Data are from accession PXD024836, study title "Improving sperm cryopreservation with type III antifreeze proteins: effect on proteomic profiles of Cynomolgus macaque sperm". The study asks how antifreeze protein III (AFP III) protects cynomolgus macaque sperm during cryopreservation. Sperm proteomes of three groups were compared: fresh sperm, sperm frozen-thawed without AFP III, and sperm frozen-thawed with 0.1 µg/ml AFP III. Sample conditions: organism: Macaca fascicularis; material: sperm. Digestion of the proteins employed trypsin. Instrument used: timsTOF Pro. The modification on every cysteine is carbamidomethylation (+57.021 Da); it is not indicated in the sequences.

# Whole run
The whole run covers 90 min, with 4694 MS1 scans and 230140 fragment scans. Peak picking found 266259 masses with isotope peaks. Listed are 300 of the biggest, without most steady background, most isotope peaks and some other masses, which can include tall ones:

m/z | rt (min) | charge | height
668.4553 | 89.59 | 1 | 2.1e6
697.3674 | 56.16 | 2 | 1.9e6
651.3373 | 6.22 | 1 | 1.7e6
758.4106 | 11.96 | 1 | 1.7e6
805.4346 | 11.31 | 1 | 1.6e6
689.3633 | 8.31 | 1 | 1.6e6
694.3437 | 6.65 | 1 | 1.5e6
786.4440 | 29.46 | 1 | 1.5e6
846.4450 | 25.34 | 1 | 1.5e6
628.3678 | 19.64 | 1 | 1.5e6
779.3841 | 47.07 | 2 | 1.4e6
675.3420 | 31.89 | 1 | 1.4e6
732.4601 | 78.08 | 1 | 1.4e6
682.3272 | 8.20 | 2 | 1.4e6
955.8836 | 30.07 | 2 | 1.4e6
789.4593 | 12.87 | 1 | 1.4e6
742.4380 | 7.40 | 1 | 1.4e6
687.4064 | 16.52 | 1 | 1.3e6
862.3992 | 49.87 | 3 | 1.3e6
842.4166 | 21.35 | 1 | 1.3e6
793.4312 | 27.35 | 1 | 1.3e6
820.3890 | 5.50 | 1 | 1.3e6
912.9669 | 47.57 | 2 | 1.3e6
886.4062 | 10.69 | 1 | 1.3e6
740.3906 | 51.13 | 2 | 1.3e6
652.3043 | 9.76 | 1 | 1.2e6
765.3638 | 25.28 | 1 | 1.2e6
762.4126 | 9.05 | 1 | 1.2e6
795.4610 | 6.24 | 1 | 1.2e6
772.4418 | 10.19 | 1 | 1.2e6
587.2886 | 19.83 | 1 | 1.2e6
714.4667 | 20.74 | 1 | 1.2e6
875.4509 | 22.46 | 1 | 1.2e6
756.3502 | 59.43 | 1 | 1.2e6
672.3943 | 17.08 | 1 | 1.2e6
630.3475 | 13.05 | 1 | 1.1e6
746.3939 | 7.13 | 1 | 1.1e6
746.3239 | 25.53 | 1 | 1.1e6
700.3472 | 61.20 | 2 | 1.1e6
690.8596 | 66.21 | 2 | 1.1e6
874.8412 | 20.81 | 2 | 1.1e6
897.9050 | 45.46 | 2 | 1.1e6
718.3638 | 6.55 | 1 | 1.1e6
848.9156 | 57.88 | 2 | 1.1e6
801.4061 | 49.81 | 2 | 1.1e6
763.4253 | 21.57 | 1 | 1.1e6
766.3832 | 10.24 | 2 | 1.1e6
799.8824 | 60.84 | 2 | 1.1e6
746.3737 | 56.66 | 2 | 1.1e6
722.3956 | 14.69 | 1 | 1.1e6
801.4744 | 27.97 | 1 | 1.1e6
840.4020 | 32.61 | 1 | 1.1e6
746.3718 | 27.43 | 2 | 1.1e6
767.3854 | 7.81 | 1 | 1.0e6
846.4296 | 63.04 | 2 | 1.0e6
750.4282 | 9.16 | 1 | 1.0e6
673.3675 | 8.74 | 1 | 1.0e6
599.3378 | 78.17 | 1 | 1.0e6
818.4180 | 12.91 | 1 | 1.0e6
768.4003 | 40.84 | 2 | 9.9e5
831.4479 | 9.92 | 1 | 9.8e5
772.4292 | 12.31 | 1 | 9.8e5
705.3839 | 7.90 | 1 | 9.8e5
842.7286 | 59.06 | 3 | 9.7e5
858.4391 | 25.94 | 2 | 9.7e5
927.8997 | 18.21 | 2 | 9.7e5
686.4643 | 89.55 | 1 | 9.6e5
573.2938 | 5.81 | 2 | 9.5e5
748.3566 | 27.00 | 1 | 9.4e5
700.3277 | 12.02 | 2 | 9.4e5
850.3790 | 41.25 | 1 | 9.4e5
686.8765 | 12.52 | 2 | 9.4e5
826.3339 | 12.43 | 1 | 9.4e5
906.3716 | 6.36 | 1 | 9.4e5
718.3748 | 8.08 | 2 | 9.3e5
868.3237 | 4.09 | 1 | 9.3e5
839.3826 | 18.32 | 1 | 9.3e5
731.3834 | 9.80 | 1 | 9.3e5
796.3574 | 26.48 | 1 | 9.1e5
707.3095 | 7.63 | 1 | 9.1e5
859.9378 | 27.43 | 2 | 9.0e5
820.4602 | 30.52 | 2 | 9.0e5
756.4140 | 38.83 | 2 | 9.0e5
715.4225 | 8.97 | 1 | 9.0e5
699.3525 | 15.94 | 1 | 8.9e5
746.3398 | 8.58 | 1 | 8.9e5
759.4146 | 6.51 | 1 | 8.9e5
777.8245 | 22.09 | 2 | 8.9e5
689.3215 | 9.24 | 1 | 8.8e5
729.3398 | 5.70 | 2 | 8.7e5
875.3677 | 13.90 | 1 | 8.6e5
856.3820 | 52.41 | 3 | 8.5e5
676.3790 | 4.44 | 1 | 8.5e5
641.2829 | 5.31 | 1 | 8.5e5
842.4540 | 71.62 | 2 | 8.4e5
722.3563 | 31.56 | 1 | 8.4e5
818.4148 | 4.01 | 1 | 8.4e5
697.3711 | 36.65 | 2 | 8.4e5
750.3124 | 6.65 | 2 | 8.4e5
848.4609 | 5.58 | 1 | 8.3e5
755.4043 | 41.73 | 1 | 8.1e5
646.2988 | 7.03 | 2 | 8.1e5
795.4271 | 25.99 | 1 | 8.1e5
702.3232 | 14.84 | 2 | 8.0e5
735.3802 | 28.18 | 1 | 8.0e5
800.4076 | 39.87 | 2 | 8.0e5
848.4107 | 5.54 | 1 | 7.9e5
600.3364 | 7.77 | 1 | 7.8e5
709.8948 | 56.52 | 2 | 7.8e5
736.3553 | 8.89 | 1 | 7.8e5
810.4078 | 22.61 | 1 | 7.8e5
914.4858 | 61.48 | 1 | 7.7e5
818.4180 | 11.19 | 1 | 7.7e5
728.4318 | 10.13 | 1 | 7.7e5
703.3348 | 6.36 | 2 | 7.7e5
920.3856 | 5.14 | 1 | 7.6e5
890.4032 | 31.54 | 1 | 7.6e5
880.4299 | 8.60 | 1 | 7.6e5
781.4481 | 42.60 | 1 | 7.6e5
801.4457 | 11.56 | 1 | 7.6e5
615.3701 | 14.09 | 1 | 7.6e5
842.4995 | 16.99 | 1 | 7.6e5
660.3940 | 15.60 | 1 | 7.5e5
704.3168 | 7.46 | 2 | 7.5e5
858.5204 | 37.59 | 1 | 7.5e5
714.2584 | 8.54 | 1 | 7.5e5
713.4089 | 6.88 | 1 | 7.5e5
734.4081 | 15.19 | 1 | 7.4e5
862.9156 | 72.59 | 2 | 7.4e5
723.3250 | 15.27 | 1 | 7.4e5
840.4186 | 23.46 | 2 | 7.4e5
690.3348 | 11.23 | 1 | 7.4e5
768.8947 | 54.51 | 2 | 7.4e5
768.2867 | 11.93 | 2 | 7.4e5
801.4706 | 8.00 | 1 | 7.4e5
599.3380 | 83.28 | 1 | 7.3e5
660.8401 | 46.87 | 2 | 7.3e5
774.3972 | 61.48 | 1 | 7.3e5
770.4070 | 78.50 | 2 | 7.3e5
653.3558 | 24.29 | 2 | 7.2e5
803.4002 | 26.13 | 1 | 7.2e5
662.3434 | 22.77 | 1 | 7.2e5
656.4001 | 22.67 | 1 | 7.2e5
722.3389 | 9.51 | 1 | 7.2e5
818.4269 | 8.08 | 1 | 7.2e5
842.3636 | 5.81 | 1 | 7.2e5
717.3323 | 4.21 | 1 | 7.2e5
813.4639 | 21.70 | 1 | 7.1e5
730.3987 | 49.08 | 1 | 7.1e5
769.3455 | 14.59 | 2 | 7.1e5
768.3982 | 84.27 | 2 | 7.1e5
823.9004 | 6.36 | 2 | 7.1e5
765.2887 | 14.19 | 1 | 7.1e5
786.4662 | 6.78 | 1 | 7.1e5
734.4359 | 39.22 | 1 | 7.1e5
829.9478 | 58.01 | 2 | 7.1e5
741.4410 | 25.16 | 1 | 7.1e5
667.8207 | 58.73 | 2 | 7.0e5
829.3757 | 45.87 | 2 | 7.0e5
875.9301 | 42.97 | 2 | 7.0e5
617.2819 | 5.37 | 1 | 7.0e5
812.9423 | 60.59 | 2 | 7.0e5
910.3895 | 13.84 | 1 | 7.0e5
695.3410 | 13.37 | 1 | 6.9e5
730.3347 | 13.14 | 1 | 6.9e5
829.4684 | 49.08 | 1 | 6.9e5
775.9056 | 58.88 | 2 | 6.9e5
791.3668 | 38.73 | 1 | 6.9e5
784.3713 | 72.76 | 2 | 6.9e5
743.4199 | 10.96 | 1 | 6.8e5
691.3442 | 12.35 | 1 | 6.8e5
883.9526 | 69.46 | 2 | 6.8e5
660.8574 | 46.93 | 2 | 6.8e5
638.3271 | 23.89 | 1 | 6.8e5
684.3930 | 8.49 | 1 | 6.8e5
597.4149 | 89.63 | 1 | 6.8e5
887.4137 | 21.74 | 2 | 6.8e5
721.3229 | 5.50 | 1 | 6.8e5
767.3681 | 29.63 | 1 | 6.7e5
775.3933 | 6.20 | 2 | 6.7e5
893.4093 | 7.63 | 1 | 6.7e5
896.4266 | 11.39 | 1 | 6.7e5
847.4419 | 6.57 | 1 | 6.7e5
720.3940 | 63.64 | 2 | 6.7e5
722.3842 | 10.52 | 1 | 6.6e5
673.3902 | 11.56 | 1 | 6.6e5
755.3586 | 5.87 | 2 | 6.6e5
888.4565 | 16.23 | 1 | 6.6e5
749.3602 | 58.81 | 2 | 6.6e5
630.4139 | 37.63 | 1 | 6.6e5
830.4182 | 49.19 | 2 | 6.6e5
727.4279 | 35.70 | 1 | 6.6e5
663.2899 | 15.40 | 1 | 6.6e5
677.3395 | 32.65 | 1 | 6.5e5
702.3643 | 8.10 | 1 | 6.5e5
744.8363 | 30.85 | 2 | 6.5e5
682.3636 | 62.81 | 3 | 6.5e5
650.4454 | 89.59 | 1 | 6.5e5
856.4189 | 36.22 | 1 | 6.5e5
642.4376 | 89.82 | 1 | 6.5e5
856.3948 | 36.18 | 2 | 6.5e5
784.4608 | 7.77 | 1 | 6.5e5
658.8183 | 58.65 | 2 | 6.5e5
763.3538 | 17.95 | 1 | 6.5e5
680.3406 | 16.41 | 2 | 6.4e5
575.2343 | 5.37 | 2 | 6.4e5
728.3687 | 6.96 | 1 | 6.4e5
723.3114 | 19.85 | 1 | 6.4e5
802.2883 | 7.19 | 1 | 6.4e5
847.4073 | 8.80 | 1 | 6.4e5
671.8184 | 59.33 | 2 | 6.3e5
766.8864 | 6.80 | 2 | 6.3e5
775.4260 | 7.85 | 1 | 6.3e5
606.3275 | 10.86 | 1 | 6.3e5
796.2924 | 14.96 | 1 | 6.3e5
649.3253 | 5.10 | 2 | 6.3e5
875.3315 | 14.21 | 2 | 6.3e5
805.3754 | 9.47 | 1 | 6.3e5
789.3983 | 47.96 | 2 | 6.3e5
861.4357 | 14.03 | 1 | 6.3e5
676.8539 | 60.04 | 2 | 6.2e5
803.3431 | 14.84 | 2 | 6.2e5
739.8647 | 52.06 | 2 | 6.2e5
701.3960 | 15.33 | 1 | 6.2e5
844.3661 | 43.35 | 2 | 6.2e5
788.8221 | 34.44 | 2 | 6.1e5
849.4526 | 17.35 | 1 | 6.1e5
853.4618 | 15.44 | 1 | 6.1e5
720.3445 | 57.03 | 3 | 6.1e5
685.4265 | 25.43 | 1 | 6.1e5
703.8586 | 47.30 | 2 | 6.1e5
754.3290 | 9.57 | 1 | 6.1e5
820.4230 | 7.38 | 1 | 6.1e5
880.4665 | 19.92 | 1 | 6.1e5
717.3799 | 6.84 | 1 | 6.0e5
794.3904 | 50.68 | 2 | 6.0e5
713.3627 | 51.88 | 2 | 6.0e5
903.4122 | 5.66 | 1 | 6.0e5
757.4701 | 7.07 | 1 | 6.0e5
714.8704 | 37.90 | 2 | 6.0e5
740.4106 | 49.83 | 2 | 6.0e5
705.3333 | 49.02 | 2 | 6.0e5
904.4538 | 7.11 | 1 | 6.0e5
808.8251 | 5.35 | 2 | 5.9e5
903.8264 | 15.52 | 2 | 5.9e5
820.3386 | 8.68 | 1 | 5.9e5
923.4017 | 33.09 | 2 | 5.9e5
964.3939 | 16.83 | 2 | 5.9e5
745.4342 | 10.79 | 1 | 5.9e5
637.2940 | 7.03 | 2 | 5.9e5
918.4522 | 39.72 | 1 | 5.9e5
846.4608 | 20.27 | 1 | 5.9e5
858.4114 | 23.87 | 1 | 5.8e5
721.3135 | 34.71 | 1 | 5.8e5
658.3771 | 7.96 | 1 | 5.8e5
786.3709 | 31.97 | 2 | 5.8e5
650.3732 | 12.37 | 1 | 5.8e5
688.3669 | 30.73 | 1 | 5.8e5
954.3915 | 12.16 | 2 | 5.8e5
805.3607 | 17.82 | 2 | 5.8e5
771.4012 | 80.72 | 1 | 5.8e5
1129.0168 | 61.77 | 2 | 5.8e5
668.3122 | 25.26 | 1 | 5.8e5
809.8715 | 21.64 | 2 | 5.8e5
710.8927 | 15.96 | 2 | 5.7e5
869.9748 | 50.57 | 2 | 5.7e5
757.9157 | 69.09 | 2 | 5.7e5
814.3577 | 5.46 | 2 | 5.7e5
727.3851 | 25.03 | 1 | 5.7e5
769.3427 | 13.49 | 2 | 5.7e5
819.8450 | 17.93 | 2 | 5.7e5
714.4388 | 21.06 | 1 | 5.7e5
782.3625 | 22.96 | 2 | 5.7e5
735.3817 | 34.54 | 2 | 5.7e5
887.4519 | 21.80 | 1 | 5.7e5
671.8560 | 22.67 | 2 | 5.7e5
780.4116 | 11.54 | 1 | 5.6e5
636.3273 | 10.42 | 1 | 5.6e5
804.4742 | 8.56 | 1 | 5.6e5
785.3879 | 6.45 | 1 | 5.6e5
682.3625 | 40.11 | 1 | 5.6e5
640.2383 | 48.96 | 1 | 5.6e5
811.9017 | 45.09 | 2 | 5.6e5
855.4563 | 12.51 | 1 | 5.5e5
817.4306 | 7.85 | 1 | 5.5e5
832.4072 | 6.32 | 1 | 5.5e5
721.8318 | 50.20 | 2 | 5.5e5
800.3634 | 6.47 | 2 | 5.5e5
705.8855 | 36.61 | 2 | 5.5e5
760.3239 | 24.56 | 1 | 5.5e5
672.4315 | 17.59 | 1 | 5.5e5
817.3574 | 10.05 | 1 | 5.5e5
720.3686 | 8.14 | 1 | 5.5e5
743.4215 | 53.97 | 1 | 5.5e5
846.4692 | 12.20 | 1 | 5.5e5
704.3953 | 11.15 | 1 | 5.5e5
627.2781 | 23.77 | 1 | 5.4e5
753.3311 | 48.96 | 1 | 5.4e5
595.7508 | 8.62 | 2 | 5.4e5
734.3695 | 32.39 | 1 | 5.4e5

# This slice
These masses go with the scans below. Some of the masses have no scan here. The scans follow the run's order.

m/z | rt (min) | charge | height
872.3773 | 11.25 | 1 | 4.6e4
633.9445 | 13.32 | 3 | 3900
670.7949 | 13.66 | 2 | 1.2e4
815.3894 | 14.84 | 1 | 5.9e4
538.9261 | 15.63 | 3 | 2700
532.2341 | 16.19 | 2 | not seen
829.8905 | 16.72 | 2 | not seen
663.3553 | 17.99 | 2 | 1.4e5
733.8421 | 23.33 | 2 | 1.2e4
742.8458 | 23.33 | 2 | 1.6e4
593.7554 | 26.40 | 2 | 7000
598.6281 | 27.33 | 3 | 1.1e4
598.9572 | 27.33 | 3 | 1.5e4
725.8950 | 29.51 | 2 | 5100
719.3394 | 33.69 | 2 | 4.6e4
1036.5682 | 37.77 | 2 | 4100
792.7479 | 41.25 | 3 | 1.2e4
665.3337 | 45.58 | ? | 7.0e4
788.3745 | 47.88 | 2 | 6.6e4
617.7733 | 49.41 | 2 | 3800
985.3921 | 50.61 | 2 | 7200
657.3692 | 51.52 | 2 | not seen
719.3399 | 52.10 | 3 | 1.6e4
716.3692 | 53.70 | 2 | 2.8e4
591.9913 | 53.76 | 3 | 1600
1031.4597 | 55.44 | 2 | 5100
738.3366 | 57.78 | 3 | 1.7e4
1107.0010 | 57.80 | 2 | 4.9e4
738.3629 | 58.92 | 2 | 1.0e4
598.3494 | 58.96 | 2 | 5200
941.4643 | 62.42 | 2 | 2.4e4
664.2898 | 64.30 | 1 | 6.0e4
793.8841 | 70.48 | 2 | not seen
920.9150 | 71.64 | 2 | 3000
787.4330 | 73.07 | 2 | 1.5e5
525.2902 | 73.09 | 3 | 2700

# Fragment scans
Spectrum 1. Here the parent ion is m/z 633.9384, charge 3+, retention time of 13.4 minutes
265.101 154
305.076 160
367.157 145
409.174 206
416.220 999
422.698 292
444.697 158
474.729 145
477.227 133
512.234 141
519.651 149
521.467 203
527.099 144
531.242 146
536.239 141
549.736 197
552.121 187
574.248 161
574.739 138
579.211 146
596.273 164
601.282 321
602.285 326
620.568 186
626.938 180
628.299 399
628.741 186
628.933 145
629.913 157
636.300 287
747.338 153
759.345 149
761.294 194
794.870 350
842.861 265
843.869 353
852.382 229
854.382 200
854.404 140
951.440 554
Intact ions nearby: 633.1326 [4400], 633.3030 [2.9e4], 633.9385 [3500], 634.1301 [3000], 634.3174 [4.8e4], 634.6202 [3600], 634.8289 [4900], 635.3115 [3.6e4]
Suggested sequence: SQDSRPPT[Phospho]PPEPDPGSR
ID confidence: fair
Lower-ranked matches: SQDS[Phospho]RPPTPPEPDPGSR (speculative)
The peaks do not settle the modification site.
Peak annotations under the best match: 416.220 = y4; 951.440 = y9; 628.299 = y6; 601.282 = p-H3PO4+++; 636.300 = b12-H3PO4++; 842.861 = y15++; 574.248 = b5; 531.242 = y5; 367.157 = int(PDPG); 474.729 = b9-H3PO4++; 854.404 = y8

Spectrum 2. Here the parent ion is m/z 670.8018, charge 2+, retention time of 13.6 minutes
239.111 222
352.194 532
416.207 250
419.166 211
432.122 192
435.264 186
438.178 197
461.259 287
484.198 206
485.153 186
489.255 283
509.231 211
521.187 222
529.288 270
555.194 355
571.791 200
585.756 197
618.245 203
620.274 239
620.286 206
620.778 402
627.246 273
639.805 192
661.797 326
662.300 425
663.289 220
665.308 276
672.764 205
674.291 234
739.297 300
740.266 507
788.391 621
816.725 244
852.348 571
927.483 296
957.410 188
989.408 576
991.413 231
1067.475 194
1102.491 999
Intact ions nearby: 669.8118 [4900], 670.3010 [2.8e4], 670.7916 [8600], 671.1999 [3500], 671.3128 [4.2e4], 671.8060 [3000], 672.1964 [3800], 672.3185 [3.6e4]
Suggested sequence: THLHLADDCMK
ID confidence: firm
Peak annotations: 1102.491 = y9; 788.391 = b7; 989.408 = y8; 852.348 = y7; 352.194 = b3; 662.300 = p-H2O++ 13C; 661.797 = p-H2O++; 461.259 = a4; 489.255 = b4; 239.111 = b2; 620.286 = y10++; 438.178 = y3; 435.264 = int(LHLA)

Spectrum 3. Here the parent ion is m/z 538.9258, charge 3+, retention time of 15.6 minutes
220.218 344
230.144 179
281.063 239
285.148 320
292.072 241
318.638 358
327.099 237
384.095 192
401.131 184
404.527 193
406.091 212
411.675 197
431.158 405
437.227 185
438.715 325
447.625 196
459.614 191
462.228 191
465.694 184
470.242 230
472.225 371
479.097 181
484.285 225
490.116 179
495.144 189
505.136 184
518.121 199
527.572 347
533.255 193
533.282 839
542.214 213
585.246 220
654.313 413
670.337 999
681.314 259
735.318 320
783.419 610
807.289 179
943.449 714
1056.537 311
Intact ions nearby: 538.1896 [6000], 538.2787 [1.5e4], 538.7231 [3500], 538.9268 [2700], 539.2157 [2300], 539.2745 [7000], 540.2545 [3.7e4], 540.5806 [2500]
Suggested sequence: KDSNNLCLHFNPR
ID confidence: good
Peak annotations: 670.337 = y5; 533.282 = y4; 943.449 = y7; 783.419 = y6; 654.313 = b6-H2O; 472.225 = y7++; 735.318 = y12-NH3++; 1056.537 = y8; 542.214 = b5-NH3; 533.255 = p-NH3+++

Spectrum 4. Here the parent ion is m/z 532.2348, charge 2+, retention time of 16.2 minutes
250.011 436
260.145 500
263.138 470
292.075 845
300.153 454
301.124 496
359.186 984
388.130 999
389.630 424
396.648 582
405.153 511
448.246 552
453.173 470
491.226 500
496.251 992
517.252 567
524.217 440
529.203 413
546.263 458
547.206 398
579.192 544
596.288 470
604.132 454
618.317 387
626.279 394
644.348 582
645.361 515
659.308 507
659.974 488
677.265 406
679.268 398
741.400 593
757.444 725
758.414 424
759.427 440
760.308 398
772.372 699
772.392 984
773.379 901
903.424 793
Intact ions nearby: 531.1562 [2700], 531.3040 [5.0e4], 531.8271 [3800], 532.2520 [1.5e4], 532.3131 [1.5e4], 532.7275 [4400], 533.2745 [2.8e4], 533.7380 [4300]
Suggested sequence: CMLYHPDK
ID confidence: firm
Peak annotations: 496.251 = y4; 359.186 = y3; 772.392 = y6; 292.075 = b2; 903.424 = y7; 405.153 = b3; 659.308 = y5

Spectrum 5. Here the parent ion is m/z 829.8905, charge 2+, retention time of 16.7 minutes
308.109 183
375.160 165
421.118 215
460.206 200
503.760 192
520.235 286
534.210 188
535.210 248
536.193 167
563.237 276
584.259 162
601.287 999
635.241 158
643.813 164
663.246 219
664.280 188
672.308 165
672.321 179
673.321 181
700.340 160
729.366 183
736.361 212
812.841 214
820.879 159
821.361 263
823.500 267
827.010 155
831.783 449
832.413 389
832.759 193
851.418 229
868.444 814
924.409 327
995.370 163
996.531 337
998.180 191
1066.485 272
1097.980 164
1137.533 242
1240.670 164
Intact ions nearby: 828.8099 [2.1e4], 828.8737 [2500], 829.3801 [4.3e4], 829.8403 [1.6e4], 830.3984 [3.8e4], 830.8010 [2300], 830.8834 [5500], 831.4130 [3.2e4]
Suggested sequence: MECLEKPVAPQNDK
ID confidence: good
Peak annotations: 601.287 = y5; 868.444 = y8; 996.531 = y9; 821.361 = p-NH3++; 1137.533 = b10-H2O; 851.418 = y8-NH3; 663.246 = b5; 421.118 = b3; 534.210 = b4; 672.321 = y6; 584.259 = y5-NH3; 820.879 = p-H2O++

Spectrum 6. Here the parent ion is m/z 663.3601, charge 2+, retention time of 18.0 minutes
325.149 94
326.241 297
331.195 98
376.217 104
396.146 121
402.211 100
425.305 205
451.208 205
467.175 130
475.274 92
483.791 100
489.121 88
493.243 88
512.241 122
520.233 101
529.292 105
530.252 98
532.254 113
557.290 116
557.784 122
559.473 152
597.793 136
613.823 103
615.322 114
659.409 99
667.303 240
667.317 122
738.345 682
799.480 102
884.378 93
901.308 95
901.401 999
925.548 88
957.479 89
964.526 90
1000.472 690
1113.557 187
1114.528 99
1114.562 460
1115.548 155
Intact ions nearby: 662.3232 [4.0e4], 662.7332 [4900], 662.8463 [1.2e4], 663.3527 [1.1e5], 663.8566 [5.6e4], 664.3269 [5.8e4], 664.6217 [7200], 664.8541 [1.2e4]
Suggested sequence: VLIVYAHEEPR
ID confidence: firm
Peak annotations: 901.401 = y7; 1000.472 = y8; 738.345 = y6; 326.241 = b3; 425.305 = b4; 451.208 = y7++; 1113.557 = y9; 512.241 = y4-H2O; 667.317 = y5; 396.146 = int(HEE); 557.290 = y9++; 376.217 = int(IVY); 613.823 = y10++; 659.409 = b6; 530.252 = y4; 325.149 = y5-H2O++; 884.378 = y7-NH3

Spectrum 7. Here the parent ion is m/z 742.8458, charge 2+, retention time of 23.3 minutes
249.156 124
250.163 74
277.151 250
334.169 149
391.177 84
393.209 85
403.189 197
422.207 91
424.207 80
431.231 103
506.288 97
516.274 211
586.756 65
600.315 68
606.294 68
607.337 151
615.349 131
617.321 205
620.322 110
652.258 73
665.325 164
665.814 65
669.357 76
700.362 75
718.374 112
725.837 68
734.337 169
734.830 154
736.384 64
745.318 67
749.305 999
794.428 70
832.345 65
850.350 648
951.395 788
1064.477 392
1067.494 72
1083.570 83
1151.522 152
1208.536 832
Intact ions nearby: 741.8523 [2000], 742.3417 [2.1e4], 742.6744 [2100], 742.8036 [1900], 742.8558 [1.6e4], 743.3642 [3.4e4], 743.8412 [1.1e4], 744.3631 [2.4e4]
Suggested sequence: YLGSLTTPTCDEK
ID confidence: firm
Peak annotations: 749.305 = y6; 1208.536 = y11; 951.395 = y8; 850.350 = y7; 1064.477 = y9; 277.151 = b2; 516.274 = b5-H2O; 617.321 = b6-H2O; 403.189 = b4-H2O; 734.337 = p-NH3++; 1151.522 = y10; 334.169 = b3; 249.156 = a2; 718.374 = b7-H2O; 391.177 = y3; 652.258 = y5; 832.345 = y7-H2O; 736.384 = b7

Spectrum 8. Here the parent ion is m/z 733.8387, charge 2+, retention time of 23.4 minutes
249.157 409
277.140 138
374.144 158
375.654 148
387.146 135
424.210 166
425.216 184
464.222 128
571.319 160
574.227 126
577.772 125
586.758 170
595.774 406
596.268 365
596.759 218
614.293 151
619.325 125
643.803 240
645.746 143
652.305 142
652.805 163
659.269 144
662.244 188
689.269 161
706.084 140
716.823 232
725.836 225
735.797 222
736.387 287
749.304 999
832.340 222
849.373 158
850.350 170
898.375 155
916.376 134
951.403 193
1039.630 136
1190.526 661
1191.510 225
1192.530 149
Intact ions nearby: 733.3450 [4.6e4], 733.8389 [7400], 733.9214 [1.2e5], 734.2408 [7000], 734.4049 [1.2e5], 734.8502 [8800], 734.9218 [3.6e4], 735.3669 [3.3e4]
Suggested sequence: YLGS[Dehydrated]LTTPTCDEK
ID confidence: speculative
Peak annotations: 749.304 = y6; 1190.526 = y11; 249.157 = a2; 595.774 = y11++; 643.803 = y12-NH3++; 1191.510 = b11; 832.340 = y7-H2O; 951.403 = y8; 586.758 = y11-H2O++; 850.350 = y7; 652.805 = y12++ 13C; 652.305 = y12++

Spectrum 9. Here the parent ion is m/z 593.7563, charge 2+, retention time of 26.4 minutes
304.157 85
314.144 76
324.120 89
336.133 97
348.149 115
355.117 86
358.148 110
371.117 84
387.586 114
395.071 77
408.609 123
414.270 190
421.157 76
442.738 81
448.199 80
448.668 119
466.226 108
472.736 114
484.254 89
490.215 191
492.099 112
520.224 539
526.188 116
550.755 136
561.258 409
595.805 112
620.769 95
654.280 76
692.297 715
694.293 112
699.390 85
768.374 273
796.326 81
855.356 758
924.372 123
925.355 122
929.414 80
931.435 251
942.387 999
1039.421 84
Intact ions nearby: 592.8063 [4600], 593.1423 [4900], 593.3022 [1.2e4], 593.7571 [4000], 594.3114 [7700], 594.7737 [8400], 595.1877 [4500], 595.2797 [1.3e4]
Suggested sequence: FPSYMAEGER
ID confidence: firm
Peak annotations: 942.387 = y8; 855.356 = y7; 692.297 = y6; 520.224 = y9++; 561.258 = y5; 490.215 = y4; 924.372 = y8-H2O; 925.355 = y8-NH3; 348.149 = int(PSY); 304.157 = y2; 314.144 = b3-H2O

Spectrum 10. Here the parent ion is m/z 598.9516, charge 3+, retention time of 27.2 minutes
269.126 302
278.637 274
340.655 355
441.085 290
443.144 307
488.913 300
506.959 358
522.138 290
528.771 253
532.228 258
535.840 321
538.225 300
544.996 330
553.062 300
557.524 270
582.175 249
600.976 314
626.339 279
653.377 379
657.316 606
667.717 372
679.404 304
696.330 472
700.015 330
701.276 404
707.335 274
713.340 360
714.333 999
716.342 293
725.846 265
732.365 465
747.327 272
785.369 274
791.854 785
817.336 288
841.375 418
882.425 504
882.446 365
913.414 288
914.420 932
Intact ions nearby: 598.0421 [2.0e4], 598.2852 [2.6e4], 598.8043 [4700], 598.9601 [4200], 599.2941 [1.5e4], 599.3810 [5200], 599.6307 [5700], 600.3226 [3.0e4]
Suggested sequence: IVYGHLDDPAGQ[Ammonia-loss]EIER
ID confidence: speculative
Peak annotations: 714.333 = y6; 791.854 = y14++; 657.316 = y5; 882.425 = y8; 696.330 = y6-H2O; 785.369 = y7

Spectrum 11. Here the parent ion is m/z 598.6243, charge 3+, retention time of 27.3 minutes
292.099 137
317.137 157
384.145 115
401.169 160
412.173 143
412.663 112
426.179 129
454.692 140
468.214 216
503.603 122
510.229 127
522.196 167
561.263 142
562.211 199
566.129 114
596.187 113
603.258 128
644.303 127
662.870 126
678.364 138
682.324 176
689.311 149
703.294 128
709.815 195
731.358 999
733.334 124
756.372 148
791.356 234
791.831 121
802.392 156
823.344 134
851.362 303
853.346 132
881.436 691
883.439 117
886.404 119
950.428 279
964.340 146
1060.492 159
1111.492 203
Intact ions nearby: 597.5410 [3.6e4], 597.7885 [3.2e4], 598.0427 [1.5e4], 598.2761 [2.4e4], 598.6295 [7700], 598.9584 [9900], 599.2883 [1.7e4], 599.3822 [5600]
Suggested sequence: no confident match

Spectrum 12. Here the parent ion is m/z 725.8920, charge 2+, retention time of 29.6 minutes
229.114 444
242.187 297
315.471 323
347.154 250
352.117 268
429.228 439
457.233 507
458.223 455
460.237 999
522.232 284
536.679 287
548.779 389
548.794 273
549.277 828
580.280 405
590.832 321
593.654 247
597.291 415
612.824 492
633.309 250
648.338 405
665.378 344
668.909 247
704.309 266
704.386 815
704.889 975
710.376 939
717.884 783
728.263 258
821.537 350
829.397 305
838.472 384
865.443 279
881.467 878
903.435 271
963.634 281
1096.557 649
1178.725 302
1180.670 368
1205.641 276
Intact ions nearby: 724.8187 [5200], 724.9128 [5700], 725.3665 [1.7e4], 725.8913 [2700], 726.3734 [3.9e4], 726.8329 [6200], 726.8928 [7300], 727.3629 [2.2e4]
Suggested sequence: IDDLIK[Carbamyl]LHPESK
ID confidence: good
Peak annotations: 460.237 = y4; 710.376 = y6; 881.467 = y7; 457.233 = b4; 229.114 = b2; 429.228 = a4; 597.291 = y5; 580.280 = y5-NH3; 1205.641 = y10-NH3

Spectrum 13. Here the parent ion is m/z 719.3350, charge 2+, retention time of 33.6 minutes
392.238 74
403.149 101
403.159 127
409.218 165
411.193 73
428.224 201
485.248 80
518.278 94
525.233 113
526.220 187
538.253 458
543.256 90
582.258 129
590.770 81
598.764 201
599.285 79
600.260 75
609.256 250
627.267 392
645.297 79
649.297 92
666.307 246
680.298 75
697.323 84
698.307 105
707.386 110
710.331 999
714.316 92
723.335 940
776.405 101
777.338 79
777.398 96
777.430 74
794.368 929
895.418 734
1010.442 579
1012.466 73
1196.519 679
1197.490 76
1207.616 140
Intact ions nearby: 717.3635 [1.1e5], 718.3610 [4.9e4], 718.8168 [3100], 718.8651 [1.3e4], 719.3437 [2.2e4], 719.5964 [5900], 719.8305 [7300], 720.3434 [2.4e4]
Suggested sequence: QIWDTAGQESFR
ID confidence: firm
Peak annotations: 710.331 = p-H2O++; 723.335 = y6; 794.368 = y7; 895.418 = y8; 1196.519 = y10; 1010.442 = y9; 538.253 = y4; 627.267 = b5-NH3; 666.307 = y5; 598.764 = y10++; 428.224 = b3; 526.220 = b4-NH3; 409.218 = y3; 403.159 = int(WDT); 525.233 = b4-H2O; 698.307 = b6-NH3; 543.256 = b4; 697.323 = b6-H2O; 777.338 = y7-NH3; 411.193 = b3-NH3

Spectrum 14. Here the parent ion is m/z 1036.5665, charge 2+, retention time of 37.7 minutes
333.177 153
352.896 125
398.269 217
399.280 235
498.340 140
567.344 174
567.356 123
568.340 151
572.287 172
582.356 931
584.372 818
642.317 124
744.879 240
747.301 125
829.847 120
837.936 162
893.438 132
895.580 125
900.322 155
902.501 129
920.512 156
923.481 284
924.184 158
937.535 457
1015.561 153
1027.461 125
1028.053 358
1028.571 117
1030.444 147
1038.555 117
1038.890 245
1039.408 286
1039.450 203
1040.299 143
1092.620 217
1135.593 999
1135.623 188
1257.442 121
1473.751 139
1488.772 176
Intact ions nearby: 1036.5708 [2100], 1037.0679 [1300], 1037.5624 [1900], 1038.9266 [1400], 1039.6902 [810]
Suggested sequence: LLK[Carbamyl]VSPQQPGPSGSAPQLPK
ID confidence: tentative
Peak annotations: 582.356 = y5; 584.372 = b5; 937.535 = b8; 1028.053 = p-NH3++; 923.481 = y18++; 744.879 = y15++; 398.269 = b3; 1135.623 = y12; 1488.772 = y15; 567.344 = b5-NH3; 837.936 = y17++; 920.512 = b8-NH3; 1473.751 = b15-NH3; 1038.555 = y11

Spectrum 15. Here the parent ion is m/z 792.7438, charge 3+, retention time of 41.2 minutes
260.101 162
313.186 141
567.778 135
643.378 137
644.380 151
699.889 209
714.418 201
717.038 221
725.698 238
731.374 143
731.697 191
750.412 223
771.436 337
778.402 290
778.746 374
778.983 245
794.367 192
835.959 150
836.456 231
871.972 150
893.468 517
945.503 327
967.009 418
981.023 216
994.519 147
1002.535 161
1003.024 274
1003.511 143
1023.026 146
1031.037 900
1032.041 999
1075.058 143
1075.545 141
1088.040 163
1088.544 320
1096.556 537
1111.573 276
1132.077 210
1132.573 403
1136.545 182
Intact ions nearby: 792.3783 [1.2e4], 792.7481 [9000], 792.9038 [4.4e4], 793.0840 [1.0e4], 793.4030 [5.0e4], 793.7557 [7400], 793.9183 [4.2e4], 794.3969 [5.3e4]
Suggested sequence: IAMGAFDK[Carbamyl]TRPTVSSGAVGLAQR
ID confidence: good
Peak annotations: 1031.037 = y20++; 1096.556 = y21++; 893.468 = y17++; 967.009 = y18++; 1132.573 = y22++ 13C; 771.436 = y8; 945.503 = y10; 1088.544 = y21-NH3++ 13C; 836.456 = y16++ 13C; 750.412 = y15++; 1132.077 = y22++; 699.889 = y14++; 714.418 = y7; 1088.040 = y21-NH3++; 1002.535 = y19++; 835.959 = y16++; 731.374 = y21+++; 313.186 = int(LAQ); 643.378 = y6

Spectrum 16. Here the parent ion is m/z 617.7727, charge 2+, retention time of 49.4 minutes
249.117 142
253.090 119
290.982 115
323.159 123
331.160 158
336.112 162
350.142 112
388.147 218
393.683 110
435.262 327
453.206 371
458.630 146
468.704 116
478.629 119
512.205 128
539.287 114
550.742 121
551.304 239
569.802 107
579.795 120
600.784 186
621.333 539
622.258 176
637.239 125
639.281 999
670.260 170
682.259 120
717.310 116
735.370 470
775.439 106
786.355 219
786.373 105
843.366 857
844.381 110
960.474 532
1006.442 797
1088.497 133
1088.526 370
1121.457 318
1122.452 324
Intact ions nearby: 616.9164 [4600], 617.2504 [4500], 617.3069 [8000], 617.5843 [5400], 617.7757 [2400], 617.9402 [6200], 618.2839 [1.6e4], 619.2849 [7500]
Suggested sequence: IDYGFWYDR
ID confidence: firm
Peak annotations: 639.281 = y4; 843.366 = y6; 1006.442 = y7; 453.206 = y3; 1122.452 = y8 13C; 1121.457 = y8; 786.355 = y5; 622.258 = y4-NH3; 393.683 = y5++

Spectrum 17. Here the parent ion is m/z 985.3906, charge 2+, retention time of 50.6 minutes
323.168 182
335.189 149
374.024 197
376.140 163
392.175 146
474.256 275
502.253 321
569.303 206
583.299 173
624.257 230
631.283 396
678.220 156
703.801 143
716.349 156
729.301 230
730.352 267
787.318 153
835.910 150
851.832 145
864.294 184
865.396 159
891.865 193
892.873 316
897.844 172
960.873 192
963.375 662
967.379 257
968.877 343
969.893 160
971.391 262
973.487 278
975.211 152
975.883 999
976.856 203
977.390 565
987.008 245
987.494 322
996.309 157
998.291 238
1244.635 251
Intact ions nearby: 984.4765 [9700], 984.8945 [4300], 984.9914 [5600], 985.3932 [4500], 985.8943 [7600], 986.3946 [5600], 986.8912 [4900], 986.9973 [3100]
Suggested sequence: no confident match

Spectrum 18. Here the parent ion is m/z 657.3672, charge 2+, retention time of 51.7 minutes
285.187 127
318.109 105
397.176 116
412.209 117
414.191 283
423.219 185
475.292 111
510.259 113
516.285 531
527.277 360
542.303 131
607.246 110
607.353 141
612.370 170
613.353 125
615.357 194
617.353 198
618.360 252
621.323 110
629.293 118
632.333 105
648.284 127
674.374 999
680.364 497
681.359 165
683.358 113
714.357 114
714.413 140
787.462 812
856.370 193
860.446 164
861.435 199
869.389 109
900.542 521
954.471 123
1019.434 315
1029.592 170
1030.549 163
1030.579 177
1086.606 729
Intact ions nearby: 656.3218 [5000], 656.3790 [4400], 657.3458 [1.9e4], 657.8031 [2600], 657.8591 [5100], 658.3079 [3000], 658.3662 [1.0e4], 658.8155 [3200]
Suggested sequence: NLGELIGTLNAAK
ID confidence: firm
Peak annotations: 674.374 = y7; 787.462 = y8; 1086.606 = y11; 900.542 = y9; 680.364 = b7-NH3; 527.277 = b5; 414.191 = b4; 617.353 = y6; 1029.592 = y10; 397.176 = b4-NH3; 510.259 = b5-NH3

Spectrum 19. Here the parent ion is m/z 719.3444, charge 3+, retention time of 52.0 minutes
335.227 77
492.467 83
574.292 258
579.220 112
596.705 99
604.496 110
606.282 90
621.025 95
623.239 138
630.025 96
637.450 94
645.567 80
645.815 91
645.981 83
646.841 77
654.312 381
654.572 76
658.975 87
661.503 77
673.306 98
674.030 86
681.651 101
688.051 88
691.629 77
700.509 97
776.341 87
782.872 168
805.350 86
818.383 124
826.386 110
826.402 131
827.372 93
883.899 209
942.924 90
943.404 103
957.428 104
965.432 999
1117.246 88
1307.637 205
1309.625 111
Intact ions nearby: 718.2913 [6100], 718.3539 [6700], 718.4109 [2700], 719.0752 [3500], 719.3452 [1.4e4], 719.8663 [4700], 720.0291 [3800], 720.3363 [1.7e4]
Suggested sequence: LIYDSAWPHEEQLPGSWK
ID confidence: good
Peak annotations: 965.432 = y16++; 654.312 = y11++; 574.292 = y5; 883.899 = y15++; 1307.637 = y11; 782.872 = y13++; 826.386 = y14++; 681.651 = y17+++

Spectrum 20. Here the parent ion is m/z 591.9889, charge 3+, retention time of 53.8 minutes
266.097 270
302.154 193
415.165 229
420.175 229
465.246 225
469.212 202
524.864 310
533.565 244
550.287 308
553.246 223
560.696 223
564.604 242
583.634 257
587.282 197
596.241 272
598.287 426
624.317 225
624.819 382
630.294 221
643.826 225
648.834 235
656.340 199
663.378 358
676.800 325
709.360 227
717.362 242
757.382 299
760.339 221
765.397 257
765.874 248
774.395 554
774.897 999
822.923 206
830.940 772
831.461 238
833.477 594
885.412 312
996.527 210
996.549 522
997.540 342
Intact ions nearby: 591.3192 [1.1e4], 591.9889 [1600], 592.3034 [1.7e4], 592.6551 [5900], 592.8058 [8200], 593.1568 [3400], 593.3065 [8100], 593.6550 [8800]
Suggested sequence: LINSVNHYGLLIDRF
ID confidence: good
Peak annotations: 774.897 = y13++ 13C; 830.940 = y14++; 833.477 = y7; 774.395 = y13++; 996.549 = y8; 663.378 = y5; 550.287 = y4; 765.397 = y13-H2O++; 765.874 = y13-NH3++; 624.317 = y10++

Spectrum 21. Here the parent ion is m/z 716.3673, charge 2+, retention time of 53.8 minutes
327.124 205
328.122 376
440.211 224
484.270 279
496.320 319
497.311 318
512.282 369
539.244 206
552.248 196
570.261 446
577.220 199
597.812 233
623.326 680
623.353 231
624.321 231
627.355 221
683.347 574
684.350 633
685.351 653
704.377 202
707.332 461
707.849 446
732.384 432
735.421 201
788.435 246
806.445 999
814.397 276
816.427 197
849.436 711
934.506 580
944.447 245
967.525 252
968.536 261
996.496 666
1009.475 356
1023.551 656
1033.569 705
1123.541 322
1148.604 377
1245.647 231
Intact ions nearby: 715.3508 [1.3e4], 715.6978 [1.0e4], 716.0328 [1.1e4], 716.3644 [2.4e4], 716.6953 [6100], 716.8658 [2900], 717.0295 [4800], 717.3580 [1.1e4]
Suggested sequence: WPDVQYQILGGR
ID confidence: good
Peak annotations: 806.445 = y7; 1033.569 = y9; 623.326 = y11++; 934.506 = y8; 707.849 = p-NH3++; 1148.604 = y10; 1245.647 = y11; 440.211 = int(PDVQ)
Apparently also in the isolation window: HTVTMIPGDGIGPELMLHVK, charge 3, m/z 715.70; its peaks: 496.320 = y4; 570.261 = b5; 627.355 = y5; 683.347 = b6; 1009.475 = b10; 1023.551 = y9

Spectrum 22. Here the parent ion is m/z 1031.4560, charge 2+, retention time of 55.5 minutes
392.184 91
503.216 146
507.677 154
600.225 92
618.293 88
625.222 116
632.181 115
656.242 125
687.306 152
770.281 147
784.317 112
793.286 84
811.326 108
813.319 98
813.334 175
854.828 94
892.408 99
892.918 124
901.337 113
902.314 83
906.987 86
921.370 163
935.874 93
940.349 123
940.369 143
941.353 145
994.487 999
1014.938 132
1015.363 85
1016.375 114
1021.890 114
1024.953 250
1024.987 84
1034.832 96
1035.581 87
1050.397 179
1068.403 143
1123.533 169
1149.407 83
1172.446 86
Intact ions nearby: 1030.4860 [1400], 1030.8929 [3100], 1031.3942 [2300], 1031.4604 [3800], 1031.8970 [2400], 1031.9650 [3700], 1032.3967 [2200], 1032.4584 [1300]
Suggested sequence: DYMNTSVQEPPLDYSFR
ID confidence: good
Peak annotations: 994.487 = y8; 1050.397 = b9-H2O; 1123.533 = y9; 921.370 = b8-H2O; 687.306 = y5; 1068.403 = b9; 625.222 = b5; 811.326 = b7; 892.408 = y15++; 392.184 = y3-NH3

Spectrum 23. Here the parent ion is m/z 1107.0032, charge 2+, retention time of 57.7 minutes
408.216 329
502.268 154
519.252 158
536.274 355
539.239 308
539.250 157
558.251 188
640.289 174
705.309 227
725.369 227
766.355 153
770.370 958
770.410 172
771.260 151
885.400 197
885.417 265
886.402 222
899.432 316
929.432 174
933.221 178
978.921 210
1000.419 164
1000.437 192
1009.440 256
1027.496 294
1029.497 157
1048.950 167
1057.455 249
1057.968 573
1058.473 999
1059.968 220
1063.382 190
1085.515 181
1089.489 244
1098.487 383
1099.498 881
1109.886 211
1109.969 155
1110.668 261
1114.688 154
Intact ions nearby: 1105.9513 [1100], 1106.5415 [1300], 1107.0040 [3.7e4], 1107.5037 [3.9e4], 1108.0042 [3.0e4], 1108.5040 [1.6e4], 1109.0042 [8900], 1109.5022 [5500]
Suggested sequence: VPDGSTTLQQWDDFSQFNK
ID confidence: good
Peak annotations: 770.370 = y6; 1098.487 = p-NH3++; 536.274 = y4; 408.216 = y3; 899.432 = b9; 1027.496 = b10; 885.417 = y7; 1057.455 = y18++; 1000.437 = y8; 640.289 = b7-H2O; 1048.950 = y18-NH3++; 519.252 = y4-NH3; 539.250 = b6-H2O

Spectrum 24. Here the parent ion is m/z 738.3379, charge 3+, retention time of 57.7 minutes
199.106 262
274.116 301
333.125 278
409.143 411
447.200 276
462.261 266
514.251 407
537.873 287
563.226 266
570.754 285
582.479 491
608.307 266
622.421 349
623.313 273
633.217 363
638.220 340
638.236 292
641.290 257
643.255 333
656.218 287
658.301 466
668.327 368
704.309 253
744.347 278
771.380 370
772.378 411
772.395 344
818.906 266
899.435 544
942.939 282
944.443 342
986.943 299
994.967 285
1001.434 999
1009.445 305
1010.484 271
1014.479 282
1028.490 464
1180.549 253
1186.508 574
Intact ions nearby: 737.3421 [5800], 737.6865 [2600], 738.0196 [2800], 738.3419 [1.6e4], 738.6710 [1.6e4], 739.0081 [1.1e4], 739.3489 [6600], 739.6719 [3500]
Suggested sequence: VPDGSTTLQQWDDFSQFNK
ID confidence: good
Peak annotations: 1186.508 = y9; 899.435 = b9; 658.301 = b7; 771.380 = b8; 942.939 = y16-NH3++; 623.313 = y5; 1010.484 = b10-NH3

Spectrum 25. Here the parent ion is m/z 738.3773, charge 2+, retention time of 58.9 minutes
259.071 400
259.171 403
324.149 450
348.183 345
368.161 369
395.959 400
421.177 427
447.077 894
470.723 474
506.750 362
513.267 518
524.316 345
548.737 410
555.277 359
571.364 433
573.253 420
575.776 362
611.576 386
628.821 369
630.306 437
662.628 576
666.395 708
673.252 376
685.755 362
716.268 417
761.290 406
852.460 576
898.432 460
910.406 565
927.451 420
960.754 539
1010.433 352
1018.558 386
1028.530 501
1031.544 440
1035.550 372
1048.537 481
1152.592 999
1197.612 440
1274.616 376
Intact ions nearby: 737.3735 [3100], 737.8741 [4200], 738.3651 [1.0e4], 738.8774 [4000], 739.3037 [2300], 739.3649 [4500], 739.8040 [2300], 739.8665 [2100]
Suggested sequence: no peptide assigned

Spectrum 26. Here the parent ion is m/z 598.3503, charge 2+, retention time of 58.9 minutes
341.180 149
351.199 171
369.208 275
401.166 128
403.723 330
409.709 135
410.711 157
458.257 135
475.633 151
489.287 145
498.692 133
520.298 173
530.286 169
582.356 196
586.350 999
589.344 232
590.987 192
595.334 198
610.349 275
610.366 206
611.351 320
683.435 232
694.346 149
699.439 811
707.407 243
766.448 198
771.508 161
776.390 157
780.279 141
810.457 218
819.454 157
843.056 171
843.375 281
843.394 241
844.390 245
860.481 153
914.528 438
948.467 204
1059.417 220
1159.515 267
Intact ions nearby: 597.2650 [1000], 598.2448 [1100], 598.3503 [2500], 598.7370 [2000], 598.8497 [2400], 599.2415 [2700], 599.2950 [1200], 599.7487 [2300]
Suggested sequence: PAISQIPGVSVK
ID confidence: fair
Peak annotations: 586.350 = y6; 699.439 = y7; 914.528 = y9; 369.208 = b4; 610.349 = b6; 707.407 = b7; 589.344 = p-H2O++; 810.457 = y8-NH3; 582.356 = a6; 351.199 = b4-H2O; 341.180 = int(PGVS)

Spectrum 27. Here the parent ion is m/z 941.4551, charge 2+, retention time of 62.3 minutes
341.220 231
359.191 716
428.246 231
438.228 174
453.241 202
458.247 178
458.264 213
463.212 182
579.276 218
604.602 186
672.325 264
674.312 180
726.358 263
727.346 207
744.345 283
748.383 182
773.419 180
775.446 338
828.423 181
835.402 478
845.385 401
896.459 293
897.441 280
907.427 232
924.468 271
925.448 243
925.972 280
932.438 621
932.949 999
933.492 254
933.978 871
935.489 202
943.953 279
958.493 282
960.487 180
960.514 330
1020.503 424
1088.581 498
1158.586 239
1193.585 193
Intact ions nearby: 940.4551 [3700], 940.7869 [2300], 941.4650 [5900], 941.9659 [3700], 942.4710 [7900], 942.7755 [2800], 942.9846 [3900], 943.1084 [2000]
Suggested sequence: QVLSFDAYLEEEVPDK
ID confidence: good
Peak annotations: 932.949 = p-NH3++; 359.191 = y3; 932.438 = p-H2O++; 1020.503 = b9-NH3; 845.385 = y7; 744.345 = b7-NH3; 672.325 = b6-H2O; 907.427 = b8-NH3; 341.220 = b3; 428.246 = b4; 458.264 = y4

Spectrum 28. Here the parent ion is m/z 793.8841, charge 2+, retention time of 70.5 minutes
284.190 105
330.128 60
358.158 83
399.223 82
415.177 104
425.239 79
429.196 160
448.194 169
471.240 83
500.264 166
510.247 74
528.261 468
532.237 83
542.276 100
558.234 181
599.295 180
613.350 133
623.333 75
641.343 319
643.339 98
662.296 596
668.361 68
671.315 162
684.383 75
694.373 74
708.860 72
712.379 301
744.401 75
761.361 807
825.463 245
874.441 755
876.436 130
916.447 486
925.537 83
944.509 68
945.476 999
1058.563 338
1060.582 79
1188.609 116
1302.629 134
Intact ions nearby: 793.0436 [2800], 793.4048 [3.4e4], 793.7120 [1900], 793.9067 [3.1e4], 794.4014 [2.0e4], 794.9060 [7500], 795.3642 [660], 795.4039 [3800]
Suggested sequence: DLEEALPALEEAMR
ID confidence: tentative
Peak annotations: 916.447 = y8; 558.234 = b5; 671.315 = b6; 542.276 = y10-NH3++; 358.158 = b3

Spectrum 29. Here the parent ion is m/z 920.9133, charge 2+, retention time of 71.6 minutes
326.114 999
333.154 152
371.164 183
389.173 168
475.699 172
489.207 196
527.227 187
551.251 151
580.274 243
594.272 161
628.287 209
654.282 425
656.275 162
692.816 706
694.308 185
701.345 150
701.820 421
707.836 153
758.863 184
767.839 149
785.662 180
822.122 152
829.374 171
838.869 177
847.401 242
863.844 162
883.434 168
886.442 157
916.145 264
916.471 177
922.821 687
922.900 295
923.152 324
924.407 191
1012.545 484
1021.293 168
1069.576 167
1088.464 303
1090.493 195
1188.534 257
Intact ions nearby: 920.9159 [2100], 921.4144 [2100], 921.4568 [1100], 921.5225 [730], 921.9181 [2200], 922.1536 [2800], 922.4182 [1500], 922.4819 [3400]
Suggested sequence: TDTAMHFGNLVQSICF
ID confidence: fair
Peak annotations: 326.114 = y2; 692.816 = b13-H2O++; 654.282 = y5; 701.820 = b13++; 1088.464 = b10; 489.207 = int(QSIC); 829.374 = b15-H2O++; 594.272 = b11++

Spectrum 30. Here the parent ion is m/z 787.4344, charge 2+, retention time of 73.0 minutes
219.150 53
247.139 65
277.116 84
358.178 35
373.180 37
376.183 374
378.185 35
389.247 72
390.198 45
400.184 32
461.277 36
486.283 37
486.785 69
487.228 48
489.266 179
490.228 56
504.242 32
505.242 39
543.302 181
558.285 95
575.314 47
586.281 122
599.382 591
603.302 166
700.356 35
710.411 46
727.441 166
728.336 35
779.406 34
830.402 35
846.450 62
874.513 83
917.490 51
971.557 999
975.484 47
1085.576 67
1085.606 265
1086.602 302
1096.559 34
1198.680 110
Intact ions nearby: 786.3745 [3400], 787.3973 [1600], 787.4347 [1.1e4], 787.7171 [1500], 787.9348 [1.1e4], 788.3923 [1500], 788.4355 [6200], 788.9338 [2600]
Suggested sequence: VFEINPFQPLITR
ID confidence: firm
Peak annotations: 971.557 = y8; 599.382 = y5; 376.183 = b3; 1086.602 = y9 13C; 1085.606 = y9; 543.302 = y9++; 489.266 = b4; 603.302 = b5; 727.441 = y6; 586.281 = b5-NH3; 1198.680 = y10; 277.116 = int(FE); 874.513 = y7; 389.247 = y3; 247.139 = b2; 219.150 = a2; 487.228 = int(NPFQ); 975.484 = b8; 575.314 = a5; 710.411 = y6-NH3; 390.198 = int(FEI); 373.180 = int(PFQ); 486.283 = y8++; 358.178 = b3-H2O; 700.356 = b6; 830.402 = b7-NH3; 504.242 = int(FEIN)

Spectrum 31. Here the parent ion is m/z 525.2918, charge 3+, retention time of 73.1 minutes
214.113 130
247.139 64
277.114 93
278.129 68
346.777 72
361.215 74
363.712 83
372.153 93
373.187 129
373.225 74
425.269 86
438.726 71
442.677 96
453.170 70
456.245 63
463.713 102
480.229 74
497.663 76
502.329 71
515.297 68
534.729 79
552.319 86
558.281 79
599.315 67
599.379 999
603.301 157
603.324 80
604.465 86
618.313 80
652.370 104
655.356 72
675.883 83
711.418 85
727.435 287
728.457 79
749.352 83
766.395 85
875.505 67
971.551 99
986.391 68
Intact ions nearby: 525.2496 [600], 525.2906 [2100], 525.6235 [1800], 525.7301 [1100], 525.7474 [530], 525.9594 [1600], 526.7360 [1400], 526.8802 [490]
The same neutral mass as scan 30, at another charge and at about the same time. Recurring here: scan 30's b2, b5, y5, y6 and y8.
Suggested sequence: VFEINPFQPLITR
ID confidence: good
Peak annotations: 599.379 = y5; 727.435 = y6; 603.301 = b5; 971.551 = y8; 425.269 = int(PLIT); 655.356 = y11-H2O++; 502.329 = y4; 247.139 = b2

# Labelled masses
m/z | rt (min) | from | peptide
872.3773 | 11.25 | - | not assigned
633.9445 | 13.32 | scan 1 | SQDSRPPT[Phospho]PPEPDPGSR (site uncertain)
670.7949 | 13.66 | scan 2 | THLHLADDCMK
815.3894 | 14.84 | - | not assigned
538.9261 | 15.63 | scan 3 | KDSNNLCLHFNPR
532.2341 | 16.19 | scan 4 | CMLYHPDK
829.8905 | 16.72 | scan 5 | MECLEKPVAPQNDK
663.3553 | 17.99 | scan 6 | VLIVYAHEEPR
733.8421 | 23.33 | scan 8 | YLGS[Dehydrated]LTTPTCDEK (only a guess)
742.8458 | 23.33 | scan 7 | YLGSLTTPTCDEK
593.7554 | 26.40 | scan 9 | FPSYMAEGER
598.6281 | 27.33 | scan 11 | not assigned
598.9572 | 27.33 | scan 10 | IVYGHLDDPAGQ[Ammonia-loss]EIER (only a guess)
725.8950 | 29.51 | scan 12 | IDDLIK[Carbamyl]LHPESK
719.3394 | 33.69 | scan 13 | QIWDTAGQESFR
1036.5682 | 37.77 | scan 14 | LLK[Carbamyl]VSPQQPGPSGSAPQLPK (only a guess)
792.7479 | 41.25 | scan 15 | IAMGAFDK[Carbamyl]TRPTVSSGAVGLAQR
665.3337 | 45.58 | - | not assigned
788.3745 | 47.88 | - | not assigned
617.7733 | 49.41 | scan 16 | IDYGFWYDR
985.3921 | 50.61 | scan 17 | not assigned
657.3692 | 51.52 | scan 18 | NLGELIGTLNAAK
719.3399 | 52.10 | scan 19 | LIYDSAWPHEEQLPGSWK
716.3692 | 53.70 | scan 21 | WPDVQYQILGGR
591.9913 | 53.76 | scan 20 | LINSVNHYGLLIDRF
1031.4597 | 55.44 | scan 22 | DYMNTSVQEPPLDYSFR
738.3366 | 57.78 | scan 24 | VPDGSTTLQQWDDFSQFNK
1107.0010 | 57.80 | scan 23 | VPDGSTTLQQWDDFSQFNK
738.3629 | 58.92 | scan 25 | not assigned
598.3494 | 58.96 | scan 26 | PAISQIPGVSVK (uncertain)
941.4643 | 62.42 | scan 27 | QVLSFDAYLEEEVPDK
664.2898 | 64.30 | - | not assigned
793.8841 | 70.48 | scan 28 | DLEEALPALEEAMR (uncertain)
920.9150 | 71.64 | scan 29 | TDTAMHFGNLVQSICF (uncertain)
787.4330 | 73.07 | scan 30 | VFEINPFQPLITR
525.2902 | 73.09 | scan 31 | VFEINPFQPLITR